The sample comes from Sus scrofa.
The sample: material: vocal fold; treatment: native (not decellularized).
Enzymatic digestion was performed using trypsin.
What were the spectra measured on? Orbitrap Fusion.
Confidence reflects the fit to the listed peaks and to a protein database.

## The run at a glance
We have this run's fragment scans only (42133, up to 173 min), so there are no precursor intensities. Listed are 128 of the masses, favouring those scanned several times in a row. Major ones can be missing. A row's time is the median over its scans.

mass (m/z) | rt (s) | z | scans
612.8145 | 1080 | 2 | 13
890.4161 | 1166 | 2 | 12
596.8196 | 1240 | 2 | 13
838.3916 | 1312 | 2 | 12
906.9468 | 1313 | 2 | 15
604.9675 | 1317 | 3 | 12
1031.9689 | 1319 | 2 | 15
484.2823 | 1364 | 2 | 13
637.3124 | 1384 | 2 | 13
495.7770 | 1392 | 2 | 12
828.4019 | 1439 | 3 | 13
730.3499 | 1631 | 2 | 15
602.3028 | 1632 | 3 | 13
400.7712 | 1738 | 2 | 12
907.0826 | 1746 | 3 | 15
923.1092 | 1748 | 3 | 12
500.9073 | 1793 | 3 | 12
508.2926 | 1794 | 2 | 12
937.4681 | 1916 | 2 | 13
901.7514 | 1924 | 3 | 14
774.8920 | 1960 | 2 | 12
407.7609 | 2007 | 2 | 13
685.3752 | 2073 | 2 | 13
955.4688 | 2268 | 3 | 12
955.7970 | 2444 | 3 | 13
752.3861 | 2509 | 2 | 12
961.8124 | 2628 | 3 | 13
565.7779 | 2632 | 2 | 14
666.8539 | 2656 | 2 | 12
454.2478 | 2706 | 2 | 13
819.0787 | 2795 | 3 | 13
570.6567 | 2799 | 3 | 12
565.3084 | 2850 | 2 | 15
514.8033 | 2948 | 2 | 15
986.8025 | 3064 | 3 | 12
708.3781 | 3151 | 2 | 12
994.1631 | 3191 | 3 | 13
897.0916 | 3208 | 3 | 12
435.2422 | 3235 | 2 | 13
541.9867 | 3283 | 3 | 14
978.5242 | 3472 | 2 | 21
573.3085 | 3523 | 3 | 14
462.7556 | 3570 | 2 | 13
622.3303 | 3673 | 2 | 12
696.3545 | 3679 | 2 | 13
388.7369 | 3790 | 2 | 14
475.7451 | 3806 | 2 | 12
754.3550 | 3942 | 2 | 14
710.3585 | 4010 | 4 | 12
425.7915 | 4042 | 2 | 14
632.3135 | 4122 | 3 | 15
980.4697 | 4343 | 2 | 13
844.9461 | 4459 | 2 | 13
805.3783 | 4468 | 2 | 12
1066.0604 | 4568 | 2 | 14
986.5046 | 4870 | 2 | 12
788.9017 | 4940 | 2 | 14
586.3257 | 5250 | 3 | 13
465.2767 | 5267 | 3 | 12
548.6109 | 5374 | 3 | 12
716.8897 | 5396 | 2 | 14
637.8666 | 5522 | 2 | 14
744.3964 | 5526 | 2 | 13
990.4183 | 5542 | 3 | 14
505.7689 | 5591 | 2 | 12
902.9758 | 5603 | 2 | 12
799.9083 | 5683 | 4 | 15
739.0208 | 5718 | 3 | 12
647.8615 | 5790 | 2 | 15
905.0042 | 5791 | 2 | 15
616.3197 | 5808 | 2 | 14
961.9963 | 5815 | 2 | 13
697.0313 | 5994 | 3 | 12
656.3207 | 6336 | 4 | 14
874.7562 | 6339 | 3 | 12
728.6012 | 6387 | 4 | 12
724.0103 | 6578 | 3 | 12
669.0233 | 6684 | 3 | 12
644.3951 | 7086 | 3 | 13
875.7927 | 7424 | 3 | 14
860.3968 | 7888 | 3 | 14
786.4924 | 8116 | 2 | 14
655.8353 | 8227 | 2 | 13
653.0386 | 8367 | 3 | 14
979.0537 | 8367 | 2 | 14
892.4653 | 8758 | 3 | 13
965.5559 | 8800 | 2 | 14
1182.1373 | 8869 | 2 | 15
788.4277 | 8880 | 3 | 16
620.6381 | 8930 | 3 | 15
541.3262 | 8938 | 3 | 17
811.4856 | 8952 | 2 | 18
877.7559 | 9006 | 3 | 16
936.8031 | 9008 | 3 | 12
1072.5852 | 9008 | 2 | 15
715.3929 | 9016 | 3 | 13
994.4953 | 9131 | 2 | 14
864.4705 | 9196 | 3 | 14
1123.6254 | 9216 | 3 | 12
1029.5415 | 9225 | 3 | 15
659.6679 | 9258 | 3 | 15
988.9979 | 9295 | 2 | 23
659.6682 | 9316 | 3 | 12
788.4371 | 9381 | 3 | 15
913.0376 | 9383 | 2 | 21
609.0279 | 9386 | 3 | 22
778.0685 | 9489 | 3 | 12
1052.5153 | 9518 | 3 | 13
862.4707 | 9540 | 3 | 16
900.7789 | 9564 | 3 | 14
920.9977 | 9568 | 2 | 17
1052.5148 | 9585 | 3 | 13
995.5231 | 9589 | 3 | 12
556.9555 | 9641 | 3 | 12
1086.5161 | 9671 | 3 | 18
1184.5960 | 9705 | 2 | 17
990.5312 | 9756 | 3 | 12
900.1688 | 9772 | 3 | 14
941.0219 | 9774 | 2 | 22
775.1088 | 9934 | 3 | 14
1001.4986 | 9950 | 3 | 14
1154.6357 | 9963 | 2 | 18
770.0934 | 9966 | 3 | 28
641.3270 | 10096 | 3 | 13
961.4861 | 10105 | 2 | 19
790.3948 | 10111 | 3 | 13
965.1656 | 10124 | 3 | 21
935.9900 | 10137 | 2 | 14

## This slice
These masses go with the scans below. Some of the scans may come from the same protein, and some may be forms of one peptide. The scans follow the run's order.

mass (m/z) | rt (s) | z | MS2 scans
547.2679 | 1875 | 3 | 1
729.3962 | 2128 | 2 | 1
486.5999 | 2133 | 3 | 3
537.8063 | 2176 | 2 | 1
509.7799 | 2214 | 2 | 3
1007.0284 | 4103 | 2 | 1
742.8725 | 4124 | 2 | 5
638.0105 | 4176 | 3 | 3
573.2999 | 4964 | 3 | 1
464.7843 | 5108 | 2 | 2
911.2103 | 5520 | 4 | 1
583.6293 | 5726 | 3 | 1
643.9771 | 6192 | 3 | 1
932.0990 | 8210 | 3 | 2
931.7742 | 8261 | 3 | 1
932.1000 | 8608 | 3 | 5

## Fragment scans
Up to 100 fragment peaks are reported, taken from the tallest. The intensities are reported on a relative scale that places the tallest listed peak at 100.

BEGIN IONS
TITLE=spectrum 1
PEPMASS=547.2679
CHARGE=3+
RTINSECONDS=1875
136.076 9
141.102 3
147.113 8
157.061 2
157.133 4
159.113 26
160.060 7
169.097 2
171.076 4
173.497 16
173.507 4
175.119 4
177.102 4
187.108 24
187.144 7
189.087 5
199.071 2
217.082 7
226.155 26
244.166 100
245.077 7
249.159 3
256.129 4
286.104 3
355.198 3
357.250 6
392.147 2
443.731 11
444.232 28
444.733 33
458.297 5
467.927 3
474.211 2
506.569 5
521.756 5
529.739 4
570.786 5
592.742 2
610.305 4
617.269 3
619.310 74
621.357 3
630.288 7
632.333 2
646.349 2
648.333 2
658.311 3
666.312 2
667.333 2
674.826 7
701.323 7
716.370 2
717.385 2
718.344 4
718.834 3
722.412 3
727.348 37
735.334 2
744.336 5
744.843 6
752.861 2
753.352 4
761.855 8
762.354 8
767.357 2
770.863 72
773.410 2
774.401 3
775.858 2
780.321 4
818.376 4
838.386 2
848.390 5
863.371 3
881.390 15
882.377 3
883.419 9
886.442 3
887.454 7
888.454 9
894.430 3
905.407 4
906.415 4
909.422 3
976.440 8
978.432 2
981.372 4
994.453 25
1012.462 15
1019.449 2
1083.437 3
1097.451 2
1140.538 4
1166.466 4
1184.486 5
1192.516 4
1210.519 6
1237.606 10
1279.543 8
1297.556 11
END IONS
Suggested sequence: VSSEPKEC[+58.0055]TYTIPK
Chance of being right: 99%
Peak annotations:
- 147.113: y1
- 244.166: y2
- 357.250: y3
- 458.297: y4
- 621.357: y5
- 722.412: y6
- 883.419: y7
- 1012.462: y8
- 570.786: y9^2
- 1237.606: y10
- 619.310: y10^2
- 727.348: y12^2
- 770.863: y13^2
- 187.108: b2
- 226.155: y2-18
- 994.453: y8-18
- 610.305: y10-18^2
- 674.826: y11-18^2
- 718.344: y12-18^2
- 718.834: y12-17^2
- 761.855: y13-18^2
- 762.354: y13-17^2
- 169.097: b2-18
- 256.129: b3-18
- 159.113: a2
- 189.087: int(SE-28)
- 199.071: int(SE-18)
- 217.082: int(SE)
- 355.198: int(EPK)
- 780.321: int(PKEC[+58.0055]TY)
- 136.076: immonium Y

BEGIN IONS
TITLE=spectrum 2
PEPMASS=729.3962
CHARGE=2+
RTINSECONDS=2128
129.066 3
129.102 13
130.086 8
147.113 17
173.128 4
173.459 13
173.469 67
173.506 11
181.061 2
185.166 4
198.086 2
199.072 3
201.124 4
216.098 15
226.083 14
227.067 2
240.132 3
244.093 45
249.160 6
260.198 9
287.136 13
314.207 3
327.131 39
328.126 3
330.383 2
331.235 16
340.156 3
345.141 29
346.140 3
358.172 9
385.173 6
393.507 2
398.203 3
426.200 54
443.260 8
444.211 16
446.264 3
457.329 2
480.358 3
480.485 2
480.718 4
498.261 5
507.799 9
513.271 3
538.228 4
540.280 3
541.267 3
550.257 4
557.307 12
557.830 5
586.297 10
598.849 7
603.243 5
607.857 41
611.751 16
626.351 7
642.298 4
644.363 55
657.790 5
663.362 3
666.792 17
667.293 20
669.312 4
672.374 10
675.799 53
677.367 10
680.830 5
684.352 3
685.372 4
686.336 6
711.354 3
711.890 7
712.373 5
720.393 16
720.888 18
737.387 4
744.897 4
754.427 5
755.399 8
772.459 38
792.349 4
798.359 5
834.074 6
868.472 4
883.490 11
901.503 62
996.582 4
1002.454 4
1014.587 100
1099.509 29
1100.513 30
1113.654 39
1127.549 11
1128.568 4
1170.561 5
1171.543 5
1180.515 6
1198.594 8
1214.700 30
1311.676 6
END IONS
Suggested sequence: NETVIEKPTDALK
Chance of being right: 99%
Peak annotations:
- 147.113: y1
- 260.198: y2
- 331.235: y3
- 446.264: y4
- 644.363: y6
- 772.459: y7
- 901.503: y8
- 1014.587: y9
- 507.799: y9^2
- 1113.654: y10
- 1214.700: y11
- 607.857: y11^2
- 672.374: y12^2
- 244.093: b2
- 345.141: b3
- 444.211: b4
- 686.336: b6
- 1127.549: b10
- 1198.594: b11
- 1311.676: b12
- 129.102: y1-18
- 130.086: y1-17
- 314.207: y3-17
- 626.351: y6-18
- 883.490: y8-18
- 996.582: y9-18
- 598.849: y11-18^2
- 226.083: b2-18
- 227.067: b2-17
- 327.131: b3-18
- 426.200: b4-18
- 669.312: b6-17
- 498.261: b9-17^2
- 216.098: a2
- 720.393: precursor-18^2
- 720.888: precursor-17^2
- 173.128: int(TV-28)
- 201.124: int(TV)
- 385.173: int(PTDA)
Probably mixed in: TGQAPGFSYTDANK (2+, m/z 728.84): b3 287.136, b4 358.172, y7 798.359, y9 1002.454, y10 1099.509

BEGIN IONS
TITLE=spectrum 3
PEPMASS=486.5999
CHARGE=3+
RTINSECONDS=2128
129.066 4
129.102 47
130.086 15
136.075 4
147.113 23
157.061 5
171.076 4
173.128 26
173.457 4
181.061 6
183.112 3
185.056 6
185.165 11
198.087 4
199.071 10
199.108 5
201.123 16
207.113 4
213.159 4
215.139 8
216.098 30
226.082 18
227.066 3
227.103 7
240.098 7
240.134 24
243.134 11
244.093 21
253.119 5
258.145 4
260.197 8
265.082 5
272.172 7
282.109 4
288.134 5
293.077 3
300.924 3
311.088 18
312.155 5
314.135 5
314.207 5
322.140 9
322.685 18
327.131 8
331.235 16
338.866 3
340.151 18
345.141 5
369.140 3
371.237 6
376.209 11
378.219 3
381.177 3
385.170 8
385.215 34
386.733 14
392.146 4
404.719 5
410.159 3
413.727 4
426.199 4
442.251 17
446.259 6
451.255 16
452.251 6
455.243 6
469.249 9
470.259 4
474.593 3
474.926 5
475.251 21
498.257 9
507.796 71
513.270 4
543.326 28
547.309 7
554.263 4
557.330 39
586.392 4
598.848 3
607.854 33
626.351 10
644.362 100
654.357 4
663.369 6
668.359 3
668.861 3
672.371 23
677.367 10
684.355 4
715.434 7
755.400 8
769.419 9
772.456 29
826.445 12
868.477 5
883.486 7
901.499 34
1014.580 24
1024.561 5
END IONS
The same neutral mass as scan 2, in a different charge state and at about the same time. The peaks in common include scan 2's y4, y6, y7, y8, y9, y9^2, y11^2 and y12^2.
Suggested sequence: NETVIEKPTDALK
Chance of being right: 99%
Peak annotations:
- 147.113: y1
- 260.197: y2
- 331.235: y3
- 446.259: y4
- 547.309: y5
- 644.362: y6
- 322.685: y6^2
- 772.456: y7
- 386.733: y7^2
- 901.499: y8
- 451.255: y8^2
- 1014.580: y9
- 507.796: y9^2
- 557.330: y10^2
- 607.854: y11^2
- 672.371: y12^2
- 244.093: b2
- 345.141: b3
- 129.102: y1-18
- 130.086: y1-17
- 314.207: y3-17
- 626.351: y6-18
- 378.219: y7-17^2
- 883.486: y8-18
- 442.251: y8-18^2
- 598.848: y11-18^2
- 663.369: y12-18^2
- 226.082: b2-18
- 227.066: b2-17
- 327.131: b3-18
- 426.199: b4-18
- 498.257: b9-17^2
- 216.098: a2
- 173.128: int(TV-28)
- 183.112: int(TV-18)
- 185.165: int(VI-28)
- 199.108: int(PT)
- 201.123: int(TV)
- 213.159: int(VI)
- 215.139: int(IE-28)
- 240.134: int(EK-18)
- 243.134: int(IE)
- 258.145: int(EK)
- 314.135: int(PTD)
- 385.170: int(PTDA)

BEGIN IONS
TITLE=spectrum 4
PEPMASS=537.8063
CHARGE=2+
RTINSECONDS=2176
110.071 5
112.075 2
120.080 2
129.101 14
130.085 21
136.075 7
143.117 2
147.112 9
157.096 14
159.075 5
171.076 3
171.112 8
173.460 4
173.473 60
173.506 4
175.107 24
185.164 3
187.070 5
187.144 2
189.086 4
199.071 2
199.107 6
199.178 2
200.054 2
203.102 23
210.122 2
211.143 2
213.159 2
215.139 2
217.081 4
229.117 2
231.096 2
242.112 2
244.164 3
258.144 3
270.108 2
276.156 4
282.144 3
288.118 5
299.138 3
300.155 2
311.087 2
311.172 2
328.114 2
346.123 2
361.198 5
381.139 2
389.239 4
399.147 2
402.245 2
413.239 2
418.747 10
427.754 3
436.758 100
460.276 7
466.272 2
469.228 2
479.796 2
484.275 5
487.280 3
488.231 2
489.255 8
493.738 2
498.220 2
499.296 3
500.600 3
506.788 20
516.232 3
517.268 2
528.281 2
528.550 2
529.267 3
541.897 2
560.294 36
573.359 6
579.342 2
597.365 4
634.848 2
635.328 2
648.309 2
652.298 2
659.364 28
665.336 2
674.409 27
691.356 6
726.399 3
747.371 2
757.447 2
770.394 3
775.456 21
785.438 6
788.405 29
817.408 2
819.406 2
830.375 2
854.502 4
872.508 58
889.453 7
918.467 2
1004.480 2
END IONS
Suggested sequence: TTPTTLALEK
Chance of being right: 99%
Peak annotations:
- 147.112: y1
- 276.156: y2
- 389.239: y3
- 460.276: y4
- 573.359: y5
- 674.409: y6
- 775.456: y7
- 872.508: y8
- 436.758: y8^2
- 487.280: y9^2
- 203.102: b2
- 300.155: b3
- 129.101: y1-18
- 130.085: y1-17
- 258.144: y2-18
- 757.447: y7-18
- 854.502: y8-18
- 427.754: y8-18^2
- 282.144: b3-18
- 175.107: a2
- 171.112: int(TP-28)
- 187.144: int(TL-28)
- 199.107: int(TP)
- 215.139: int(TL)
- 413.239: int(PTTL)
- 484.275: int(PTTLA)

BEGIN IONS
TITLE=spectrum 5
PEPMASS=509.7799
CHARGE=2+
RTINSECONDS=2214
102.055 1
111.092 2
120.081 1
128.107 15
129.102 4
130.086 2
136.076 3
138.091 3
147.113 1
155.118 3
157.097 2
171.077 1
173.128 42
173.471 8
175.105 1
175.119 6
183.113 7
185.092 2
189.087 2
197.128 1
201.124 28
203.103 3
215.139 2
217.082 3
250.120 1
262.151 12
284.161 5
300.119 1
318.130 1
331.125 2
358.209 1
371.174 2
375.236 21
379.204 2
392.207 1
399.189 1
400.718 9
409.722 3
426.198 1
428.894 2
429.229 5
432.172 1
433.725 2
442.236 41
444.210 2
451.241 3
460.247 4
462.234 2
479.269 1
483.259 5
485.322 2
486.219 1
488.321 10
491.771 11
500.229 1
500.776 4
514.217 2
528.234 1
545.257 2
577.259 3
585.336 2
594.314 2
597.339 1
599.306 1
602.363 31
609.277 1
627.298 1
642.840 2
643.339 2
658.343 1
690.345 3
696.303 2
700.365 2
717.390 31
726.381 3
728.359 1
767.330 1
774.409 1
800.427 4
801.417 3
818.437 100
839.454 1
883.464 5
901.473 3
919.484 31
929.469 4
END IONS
Suggested sequence: VTTDNLLSR
Chance of being right: 99%
Peak annotations:
- 175.119: y1
- 262.151: y2
- 375.236: y3
- 488.321: y4
- 602.363: y5
- 717.390: y6
- 818.437: y7
- 409.722: y7^2
- 919.484: y8
- 460.247: y8^2
- 201.124: b2
- 358.209: y3-17
- 585.336: y5-17
- 700.365: y6-17
- 800.427: y7-18
- 801.417: y7-17
- 400.718: y7-18^2
- 901.473: y8-18
- 451.241: y8-18^2
- 183.113: b2-18
- 284.161: b3-18
- 399.189: b4-18
- 514.217: b5-17
- 627.298: b6-17
- 173.128: a2
- 500.776: precursor-18^2
- 185.092: int(TT-18)
- 189.087: int(TD-28)
- 203.103: int(TT)
- 217.082: int(TD)
- 300.119: int(TTD-18)
- 318.130: int(TTD)
- 331.125: int(TDN)
- 432.172: int(TTDN)
- 444.210: int(TDNL)

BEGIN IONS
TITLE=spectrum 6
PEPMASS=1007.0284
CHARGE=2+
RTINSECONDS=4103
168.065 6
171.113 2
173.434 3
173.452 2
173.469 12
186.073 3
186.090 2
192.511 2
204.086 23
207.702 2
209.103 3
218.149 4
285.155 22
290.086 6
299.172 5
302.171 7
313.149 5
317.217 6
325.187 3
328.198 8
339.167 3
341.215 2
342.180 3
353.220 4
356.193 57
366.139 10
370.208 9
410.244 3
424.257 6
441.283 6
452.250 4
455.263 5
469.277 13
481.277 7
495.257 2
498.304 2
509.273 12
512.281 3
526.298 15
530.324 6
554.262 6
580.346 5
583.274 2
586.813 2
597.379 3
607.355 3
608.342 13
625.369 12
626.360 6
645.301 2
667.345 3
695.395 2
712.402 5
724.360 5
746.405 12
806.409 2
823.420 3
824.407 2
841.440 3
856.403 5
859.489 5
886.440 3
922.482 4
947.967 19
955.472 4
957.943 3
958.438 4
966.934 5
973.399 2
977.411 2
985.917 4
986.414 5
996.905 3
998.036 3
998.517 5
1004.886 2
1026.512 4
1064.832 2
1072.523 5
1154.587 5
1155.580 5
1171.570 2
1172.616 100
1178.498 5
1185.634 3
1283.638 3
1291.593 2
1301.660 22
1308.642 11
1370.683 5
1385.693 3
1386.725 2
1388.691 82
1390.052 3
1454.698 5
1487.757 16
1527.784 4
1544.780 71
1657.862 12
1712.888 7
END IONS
Suggested sequence: AVNAIGVSEPSEISENVVAK
Chance of being right: 99%
Peak annotations:
- 218.149: y2
- 317.217: y3
- 746.405: y7
- 859.489: y8
- 1172.616: y11
- 586.813: y11^2
- 1301.660: y12
- 1388.691: y13
- 1487.757: y14
- 1544.780: y15
- 1657.862: y16
- 171.113: b2
- 285.155: b3
- 356.193: b4
- 469.277: b5
- 526.298: b6
- 625.369: b7
- 712.402: b8
- 841.440: b9
- 1155.580: y11-17
- 1283.638: y12-18
- 1370.683: y13-18
- 339.167: b4-17
- 452.250: b5-17
- 509.273: b6-17
- 607.355: b7-18
- 608.342: b7-17
- 824.407: b9-17
- 328.198: a4
- 441.283: a5
- 498.304: a6
- 998.517: precursor-17^2
- 299.172: int(NAI)

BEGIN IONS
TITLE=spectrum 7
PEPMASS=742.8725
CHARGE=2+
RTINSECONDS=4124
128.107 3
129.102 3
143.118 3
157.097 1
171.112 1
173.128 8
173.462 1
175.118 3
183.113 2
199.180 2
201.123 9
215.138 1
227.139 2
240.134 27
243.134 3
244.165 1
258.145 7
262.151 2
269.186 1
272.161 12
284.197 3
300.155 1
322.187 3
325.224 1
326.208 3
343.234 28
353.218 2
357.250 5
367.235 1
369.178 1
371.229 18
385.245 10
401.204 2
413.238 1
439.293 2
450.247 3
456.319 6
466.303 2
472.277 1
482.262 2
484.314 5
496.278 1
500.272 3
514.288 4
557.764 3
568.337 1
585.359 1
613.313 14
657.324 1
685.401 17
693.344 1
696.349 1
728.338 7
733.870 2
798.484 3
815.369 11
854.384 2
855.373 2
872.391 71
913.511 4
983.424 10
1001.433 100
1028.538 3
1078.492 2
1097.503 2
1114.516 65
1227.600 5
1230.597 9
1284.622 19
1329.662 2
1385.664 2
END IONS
Suggested sequence: VTGLIEGSDYQFR
Chance of being right: 99%
Peak annotations:
- 175.118: y1
- 322.187: y2
- 450.247: y3
- 613.313: y4
- 728.338: y5
- 815.369: y6
- 872.391: y7
- 1001.433: y8
- 1114.516: y9
- 557.764: y9^2
- 1227.600: y10
- 1284.622: y11
- 1385.664: y12
- 693.344: y12^2
- 201.123: b2
- 258.145: b3
- 371.229: b4
- 484.314: b5
- 854.384: y7-18
- 983.424: y8-18
- 183.113: b2-18
- 240.134: b3-18
- 353.218: b4-18
- 466.303: b5-18
- 173.128: a2
- 343.234: a4
- 456.319: a5
- 733.870: precursor-18^2
- 143.118: int(GL-28)
- 171.112: int(GL)
- 215.138: int(IE-28)
- 243.134: int(IE)
- 272.161: int(TGL)
- 284.197: int(GLI)
- 300.155: int(IEG)
- 385.245: int(TGLI)
- 413.238: int(GLIE)

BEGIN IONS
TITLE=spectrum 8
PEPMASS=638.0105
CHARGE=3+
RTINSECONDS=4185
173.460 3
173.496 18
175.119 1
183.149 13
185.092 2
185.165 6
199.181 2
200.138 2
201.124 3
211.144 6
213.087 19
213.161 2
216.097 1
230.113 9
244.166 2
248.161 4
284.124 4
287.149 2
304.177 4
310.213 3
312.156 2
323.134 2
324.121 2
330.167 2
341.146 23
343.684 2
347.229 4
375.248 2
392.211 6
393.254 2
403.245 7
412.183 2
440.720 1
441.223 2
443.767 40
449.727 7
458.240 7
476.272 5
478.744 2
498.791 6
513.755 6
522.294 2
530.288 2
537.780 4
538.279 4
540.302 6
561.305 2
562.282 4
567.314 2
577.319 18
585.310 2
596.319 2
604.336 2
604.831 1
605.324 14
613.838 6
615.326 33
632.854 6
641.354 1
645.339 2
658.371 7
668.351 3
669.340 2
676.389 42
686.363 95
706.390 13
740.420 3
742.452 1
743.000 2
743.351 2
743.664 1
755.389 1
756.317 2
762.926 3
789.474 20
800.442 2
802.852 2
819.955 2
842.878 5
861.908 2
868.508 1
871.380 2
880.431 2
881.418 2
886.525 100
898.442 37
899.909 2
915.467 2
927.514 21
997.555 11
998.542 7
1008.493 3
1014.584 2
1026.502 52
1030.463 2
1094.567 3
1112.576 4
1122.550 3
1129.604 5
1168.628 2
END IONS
Suggested sequence: FRVPDAPDQPIVTEVTK
Chance of being right: 99%
Peak annotations:
- 248.161: y2
- 347.229: y3
- 476.272: y4
- 577.319: y5
- 676.389: y6
- 789.474: y7
- 886.525: y8
- 443.767: y8^2
- 1014.584: y9
- 1129.604: y10
- 613.838: y11^2
- 755.389: y14^2
- 304.177: b2
- 403.245: b3
- 615.326: b5
- 686.363: b6
- 343.684: b6^2
- 392.211: b7^2
- 898.442: b8
- 449.727: b8^2
- 1026.502: b9
- 513.755: b9^2
- 562.282: b10^2
- 668.351: b12^2
- 868.508: y8-18
- 997.555: y9-17
- 498.791: y9-18^2
- 1112.576: y10-17
- 604.831: y11-18^2
- 605.324: y11-17^2
- 287.149: b2-17
- 669.340: b6-17
- 880.431: b8-18
- 881.418: b8-17
- 440.720: b8-18^2
- 1008.493: b9-18
- 375.248: a3
- 658.371: a6
- 183.149: int(PI-28)
- 185.092: int(PD-28)
- 185.165: int(IV-28)
- 201.124: int(VT)
- 211.144: int(PI)
- 213.087: int(PD)
- 213.161: int(IV)
- 284.124: int(PDA)
- 310.213: int(PIV)
- 312.156: int(VPD)
- 330.167: int(VTE)
- 341.146: int(PDQ)
- 412.183: int(APDQ)
- 540.302: int(PIVTE)

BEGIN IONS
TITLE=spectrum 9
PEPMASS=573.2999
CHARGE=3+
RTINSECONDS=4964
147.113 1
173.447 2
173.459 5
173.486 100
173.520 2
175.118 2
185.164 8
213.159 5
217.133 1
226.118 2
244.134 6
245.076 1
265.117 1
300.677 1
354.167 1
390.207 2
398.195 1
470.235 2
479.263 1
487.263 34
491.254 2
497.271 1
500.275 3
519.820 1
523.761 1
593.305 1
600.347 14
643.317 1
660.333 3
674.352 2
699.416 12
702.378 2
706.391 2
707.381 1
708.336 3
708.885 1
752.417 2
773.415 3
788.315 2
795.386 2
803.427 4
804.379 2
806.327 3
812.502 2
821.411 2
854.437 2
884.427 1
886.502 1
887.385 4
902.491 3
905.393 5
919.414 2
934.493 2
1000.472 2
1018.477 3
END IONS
Suggested sequence: LVVDDTC[+58.0055]TLVIPQSR as its M+1 isotope
Chance of being right: 99%
Peak annotations:
- 175.118: y1
- 390.207: y3
- 487.263: y4
- 244.134: y4^2
- 600.347: y5
- 300.677: y5^2
- 699.416: y6
- 812.502: y7
- 213.159: b2
- 905.393: b8
- 1018.477: b9
- 470.235: y4-17
- 887.385: b8-18
- 1000.472: b9-18
- 185.164: a2

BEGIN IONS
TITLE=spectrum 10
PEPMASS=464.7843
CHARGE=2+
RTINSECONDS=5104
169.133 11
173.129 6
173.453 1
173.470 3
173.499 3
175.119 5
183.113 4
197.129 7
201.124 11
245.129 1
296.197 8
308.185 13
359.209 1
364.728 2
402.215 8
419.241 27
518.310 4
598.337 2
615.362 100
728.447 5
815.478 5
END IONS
Suggested sequence: LSIPVPFR
Chance of being right: 99%
Peak annotations:
- 175.119: y1
- 419.241: y3
- 518.310: y4
- 615.362: y5
- 308.185: y5^2
- 728.447: y6
- 364.728: y6^2
- 815.478: y7
- 201.124: b2
- 402.215: y3-17
- 598.337: y5-17
- 183.113: b2-18
- 296.197: b3-18
- 173.129: a2
- 169.133: int(PV-28)
- 197.129: int(PV)
- 245.129: int(PF)

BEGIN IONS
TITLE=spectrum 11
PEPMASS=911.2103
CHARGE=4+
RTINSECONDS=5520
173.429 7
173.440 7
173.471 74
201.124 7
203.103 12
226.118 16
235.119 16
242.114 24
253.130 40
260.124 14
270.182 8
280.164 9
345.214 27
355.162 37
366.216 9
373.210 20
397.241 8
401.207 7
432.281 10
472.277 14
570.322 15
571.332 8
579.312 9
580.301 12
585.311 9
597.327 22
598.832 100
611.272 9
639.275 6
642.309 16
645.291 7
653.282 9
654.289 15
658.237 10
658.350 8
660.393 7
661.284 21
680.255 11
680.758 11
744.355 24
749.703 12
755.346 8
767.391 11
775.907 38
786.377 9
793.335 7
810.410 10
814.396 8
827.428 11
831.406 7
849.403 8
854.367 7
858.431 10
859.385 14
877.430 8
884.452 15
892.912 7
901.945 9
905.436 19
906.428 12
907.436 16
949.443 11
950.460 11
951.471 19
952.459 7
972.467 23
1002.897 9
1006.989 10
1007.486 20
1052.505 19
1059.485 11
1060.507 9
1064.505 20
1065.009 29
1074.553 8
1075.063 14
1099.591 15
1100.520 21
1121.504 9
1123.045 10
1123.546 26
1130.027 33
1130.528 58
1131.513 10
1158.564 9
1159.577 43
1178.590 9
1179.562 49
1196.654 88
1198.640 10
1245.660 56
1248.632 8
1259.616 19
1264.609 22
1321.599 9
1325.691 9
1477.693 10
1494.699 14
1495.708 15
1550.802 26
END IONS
Suggested sequence: VSAVNVAGEGPPGETEPVTVAEPQEPPNVELDVSVK as its M+1 isotope
Chance of being right: 90%
Peak annotations:
- 432.281: y4
- 660.393: y6
- 1099.591: y10
- 1196.654: y11
- 598.832: y11^2
- 1325.691: y12
- 1550.802: y14
- 775.907: y14^2
- 570.322: b6
- 827.428: b9
- 884.452: b10
- 1264.609: b14
- 1494.699: b16
- 767.391: y14-17^2
- 810.410: b9-17
- 1477.693: b16-17
- 355.162: int(EPQ)
- 597.327: int(PVTVAE)
- 1495.708: b16 iso1

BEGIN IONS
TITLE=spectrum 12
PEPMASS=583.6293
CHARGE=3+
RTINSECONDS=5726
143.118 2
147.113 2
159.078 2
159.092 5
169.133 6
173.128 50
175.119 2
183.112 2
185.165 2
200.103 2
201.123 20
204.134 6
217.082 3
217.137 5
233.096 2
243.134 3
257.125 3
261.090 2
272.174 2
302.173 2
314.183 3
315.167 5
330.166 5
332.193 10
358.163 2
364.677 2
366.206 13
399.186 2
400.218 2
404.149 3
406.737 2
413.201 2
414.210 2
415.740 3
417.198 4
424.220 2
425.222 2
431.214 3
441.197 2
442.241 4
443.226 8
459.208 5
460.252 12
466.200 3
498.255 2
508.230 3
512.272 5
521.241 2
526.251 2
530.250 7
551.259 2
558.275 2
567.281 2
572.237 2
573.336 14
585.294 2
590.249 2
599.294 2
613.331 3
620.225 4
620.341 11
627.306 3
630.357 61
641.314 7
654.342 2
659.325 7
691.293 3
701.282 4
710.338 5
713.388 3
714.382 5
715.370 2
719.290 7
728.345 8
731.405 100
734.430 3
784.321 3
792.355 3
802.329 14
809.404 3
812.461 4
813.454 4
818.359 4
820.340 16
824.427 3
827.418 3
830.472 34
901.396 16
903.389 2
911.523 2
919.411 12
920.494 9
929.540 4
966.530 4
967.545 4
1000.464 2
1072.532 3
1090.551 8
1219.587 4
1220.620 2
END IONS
Suggested sequence: TVTDLEC[+58.0055]VVTGLQQGK
Chance of being right: 99%
Peak annotations:
- 147.113: y1
- 204.134: y2
- 332.193: y3
- 460.252: y4
- 573.336: y5
- 630.357: y6
- 731.405: y7
- 366.206: y7^2
- 830.472: y8
- 415.740: y8^2
- 929.540: y9
- 1090.551: y10
- 201.123: b2
- 302.173: b3
- 417.198: b4
- 659.325: b6
- 820.340: b7
- 919.411: b8
- 314.183: y3-18
- 315.167: y3-17
- 442.241: y4-18
- 443.226: y4-17
- 613.331: y6-17
- 713.388: y7-18
- 714.382: y7-17
- 812.461: y8-18
- 813.454: y8-17
- 406.737: y8-18^2
- 911.523: y9-18
- 183.112: b2-18
- 399.186: b4-18
- 512.272: b5-18
- 641.314: b6-18
- 802.329: b7-18
- 901.396: b8-18
- 1000.464: b9-18
- 173.128: a2
- 159.078: int(TG)
- 217.082: int(TD)
- 233.096: int(C[+58.0055]V-28)
- 243.134: int(LE)
- 257.125: int(QQ)
- 261.090: int(C[+58.0055]V)
- 330.166: int(TDL)
- 358.163: int(DLE)
- 400.218: int(TGLQ)
- 404.149: int(LEC[+58.0055])
- 459.208: int(TDLE)

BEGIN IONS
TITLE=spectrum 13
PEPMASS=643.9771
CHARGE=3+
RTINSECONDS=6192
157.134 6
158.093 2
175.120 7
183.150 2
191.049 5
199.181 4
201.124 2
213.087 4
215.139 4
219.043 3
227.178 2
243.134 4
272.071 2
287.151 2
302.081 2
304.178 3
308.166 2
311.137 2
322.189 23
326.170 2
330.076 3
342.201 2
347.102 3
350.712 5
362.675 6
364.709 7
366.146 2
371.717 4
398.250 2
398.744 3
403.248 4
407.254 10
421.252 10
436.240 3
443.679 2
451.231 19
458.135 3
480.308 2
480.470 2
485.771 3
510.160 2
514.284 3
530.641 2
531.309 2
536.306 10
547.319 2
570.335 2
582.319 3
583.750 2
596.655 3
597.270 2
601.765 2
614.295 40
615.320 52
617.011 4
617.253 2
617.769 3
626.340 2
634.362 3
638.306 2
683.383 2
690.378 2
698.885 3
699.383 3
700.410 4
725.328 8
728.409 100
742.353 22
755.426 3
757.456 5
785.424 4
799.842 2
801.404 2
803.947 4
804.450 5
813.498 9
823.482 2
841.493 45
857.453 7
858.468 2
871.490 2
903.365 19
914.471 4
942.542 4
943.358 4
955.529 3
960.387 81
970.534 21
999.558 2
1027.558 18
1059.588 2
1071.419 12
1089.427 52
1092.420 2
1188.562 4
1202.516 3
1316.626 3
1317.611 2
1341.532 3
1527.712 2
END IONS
Suggested sequence: FRVPDLLEGC[+58.0055]QYEFR
Chance of being right: 99%
Peak annotations:
- 175.120: y1
- 322.189: y2
- 451.231: y3
- 614.295: y4
- 742.353: y5
- 903.365: y6
- 960.387: y7
- 1089.427: y8
- 1202.516: y9
- 601.765: y9^2
- 304.178: b2
- 403.248: b3
- 615.320: b5
- 308.166: b5^2
- 728.409: b6
- 364.709: b6^2
- 841.493: b7
- 421.252: b7^2
- 970.534: b8
- 485.771: b8^2
- 1027.558: b9
- 514.284: b9^2
- 1188.562: b10
- 1316.626: b11
- 158.093: y1-17
- 597.270: y4-17
- 725.328: y5-17
- 362.675: y5-18^2
- 443.679: y6-17^2
- 943.358: y7-17
- 1071.419: y8-18
- 287.151: b2-17
- 823.482: b7-18
- 700.410: a6
- 813.498: a7
- 942.542: a8
- 999.558: a9
- 638.306: precursor-17^3
- 191.049: int(GC[+58.0055]-28)
- 199.181: int(LL-28)
- 213.087: int(PD)
- 215.139: int(LE-28)
- 219.043: int(GC[+58.0055])
- 227.178: int(LL)
- 243.134: int(LE)
- 326.170: int(PDL)
- 342.201: int(DLL)
- 347.102: int(GC[+58.0055]Q)

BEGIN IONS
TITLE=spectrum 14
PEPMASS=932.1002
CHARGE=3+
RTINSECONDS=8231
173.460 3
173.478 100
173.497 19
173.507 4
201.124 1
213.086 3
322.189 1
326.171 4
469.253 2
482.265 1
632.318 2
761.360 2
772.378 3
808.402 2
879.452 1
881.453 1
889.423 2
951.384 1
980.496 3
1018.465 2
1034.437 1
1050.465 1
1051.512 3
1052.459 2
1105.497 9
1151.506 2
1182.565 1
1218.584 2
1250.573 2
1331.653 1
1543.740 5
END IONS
Suggested sequence: VTPNC[+58.0055]GSTSFVVPDLISEQEYFFR as its M+1 isotope
Chance of being right: 80%
Also possible: VTPN[+0.9840]C[+58.0055]GSTSFVVPDLISEQEYFFR (10%)
A deamidated peptide is hard to tell from a heavier isotope of the unmodified one.
Peak annotations under the best match:
- 322.189: y2
- 469.253: y3
- 632.318: y4
- 761.360: y5
- 889.423: y6
- 1018.465: y7
- 1105.497: y8
- 1218.584: y9
- 1331.653: y10
- 1543.740: y12
- 772.378: y12^2
- 201.124: b2
- 1151.506: b11
- 1250.573: b12
- 1182.565: y20-18^2
- 1034.437: b10-18
- 326.171: int(PDL)

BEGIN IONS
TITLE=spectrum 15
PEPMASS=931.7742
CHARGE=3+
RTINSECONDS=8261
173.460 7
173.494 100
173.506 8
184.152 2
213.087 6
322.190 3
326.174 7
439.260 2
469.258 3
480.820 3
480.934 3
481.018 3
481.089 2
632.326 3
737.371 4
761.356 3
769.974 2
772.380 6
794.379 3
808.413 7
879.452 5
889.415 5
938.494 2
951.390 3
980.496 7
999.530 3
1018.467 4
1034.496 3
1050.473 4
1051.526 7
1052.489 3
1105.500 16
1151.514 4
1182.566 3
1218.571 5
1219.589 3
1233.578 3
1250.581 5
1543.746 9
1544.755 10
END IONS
Suggested sequence: VTPNC[+58.0055]GSTSFVVPDLISEQEYFFR
Chance of being right: 90%
Peak annotations:
- 322.190: y2
- 469.258: y3
- 632.326: y4
- 761.356: y5
- 889.415: y6
- 1018.467: y7
- 1105.500: y8
- 1218.571: y9
- 1543.746: y12
- 772.380: y12^2
- 1151.514: b11
- 1250.581: b12
- 1182.566: y20-18^2
- 326.174: int(PDL)
- 439.260: int(PDLI)
- 1544.755: y12 iso1
Probably mixed in: EKLC[+58.0055]YVALDFENEMATAASSSSLEK (3+, m/z 932.10): y7 737.371, b6 794.379, y8 808.413, y9 879.452, y10 980.496, y11 1051.526

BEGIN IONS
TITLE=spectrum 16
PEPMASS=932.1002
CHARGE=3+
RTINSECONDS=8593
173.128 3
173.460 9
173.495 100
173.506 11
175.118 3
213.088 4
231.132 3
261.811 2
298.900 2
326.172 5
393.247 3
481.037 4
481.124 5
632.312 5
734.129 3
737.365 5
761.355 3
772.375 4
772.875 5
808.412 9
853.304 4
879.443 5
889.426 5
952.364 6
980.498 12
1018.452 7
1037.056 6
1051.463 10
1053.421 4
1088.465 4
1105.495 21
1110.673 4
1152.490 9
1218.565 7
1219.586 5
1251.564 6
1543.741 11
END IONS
Compared with scan 15, this peptide measures about 0.98 Da heavier. The peaks in common include scan 15's y4, y5, y6, y7, y8, y9, y12 and y12^2. Shifted by that mass: scan 15's b11 to 1152.490, b12 to 1251.564.
Suggested sequence: VTPN[+0.9840]C[+58.0055]GSTSFVVPDLISEQEYFFR
Chance of being right: 75%
Peak annotations:
- 175.118: y1
- 632.312: y4
- 761.355: y5
- 889.426: y6
- 1018.452: y7
- 1105.495: y8
- 1218.565: y9
- 1543.741: y12
- 772.375: y12^2
- 1053.421: b10
- 1152.490: b11
- 1251.564: b12
- 1088.465: y8-17
- 173.128: a2
- 326.172: int(PDL)
- 772.875: y12^2 iso1

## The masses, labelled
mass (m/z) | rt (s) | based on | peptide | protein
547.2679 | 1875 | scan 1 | VSSEPKEC[+58.0055]TYTIPK | Titin (A0A480SN35)
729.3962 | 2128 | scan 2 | NETVIEKPTDALK | Titin (A0A480SN35)
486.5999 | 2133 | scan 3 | NETVIEKPTDALK | Titin (A0A480SN35)
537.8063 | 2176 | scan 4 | TTPTTLALEK | Titin (A0A480SN35)
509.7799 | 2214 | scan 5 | VTTDNLLSR | Titin (A0A480SN35)
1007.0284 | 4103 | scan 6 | AVNAIGVSEPSEISENVVAK | Titin (A0A480SN35)
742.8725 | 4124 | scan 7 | VTGLIEGSDYQFR | Titin (A0A480SN35)
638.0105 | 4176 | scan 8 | FRVPDAPDQPIVTEVTK | Titin (A0A480SN35)
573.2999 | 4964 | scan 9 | LVVDDTC[+58.0055]TLVIPQSR as its M+1 isotope | Titin (A0A480SN35)
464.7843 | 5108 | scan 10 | LSIPVPFR | Titin (A0A480SN35)
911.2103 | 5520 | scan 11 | VSAVNVAGEGPPGETEPVTVAEPQEPPNVELDVSVK as its M+1 isotope | Titin (A0A480SN35)
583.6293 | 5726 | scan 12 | TVTDLEC[+58.0055]VVTGLQQGK | Titin (A0A480SN35)
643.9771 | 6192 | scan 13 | FRVPDLLEGC[+58.0055]QYEFR | Titin (A0A480SN35)
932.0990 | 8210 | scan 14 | VTPNC[+58.0055]GSTSFVVPDLISEQEYFFR as its M+1 isotope (uncertain) | Titin (A0A480SN35)
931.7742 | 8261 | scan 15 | VTPNC[+58.0055]GSTSFVVPDLISEQEYFFR | Titin (A0A480SN35)
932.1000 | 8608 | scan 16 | VTPN[+0.9840]C[+58.0055]GSTSFVVPDLISEQEYFFR (uncertain) | Titin (A0A480SN35), if the peptide is right

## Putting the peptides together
- Scans 1, 2, 3, 4, 5, 6, 7, 8, 9, 10, 11, 12, 13, 14 and 15: 13 peptides of Titin (A0A480SN35). These scans cover residues 9137-9156, 9179-9186, 9851-9886, 10210-10222, 10736-10759, 10948-10962, 11042-11055, 11157-11169, 11541-11549, 11644-11653, 11784-11800, 11846-11860 and 12236-12251 of its 28113 residues. Scan 16 may belong here too.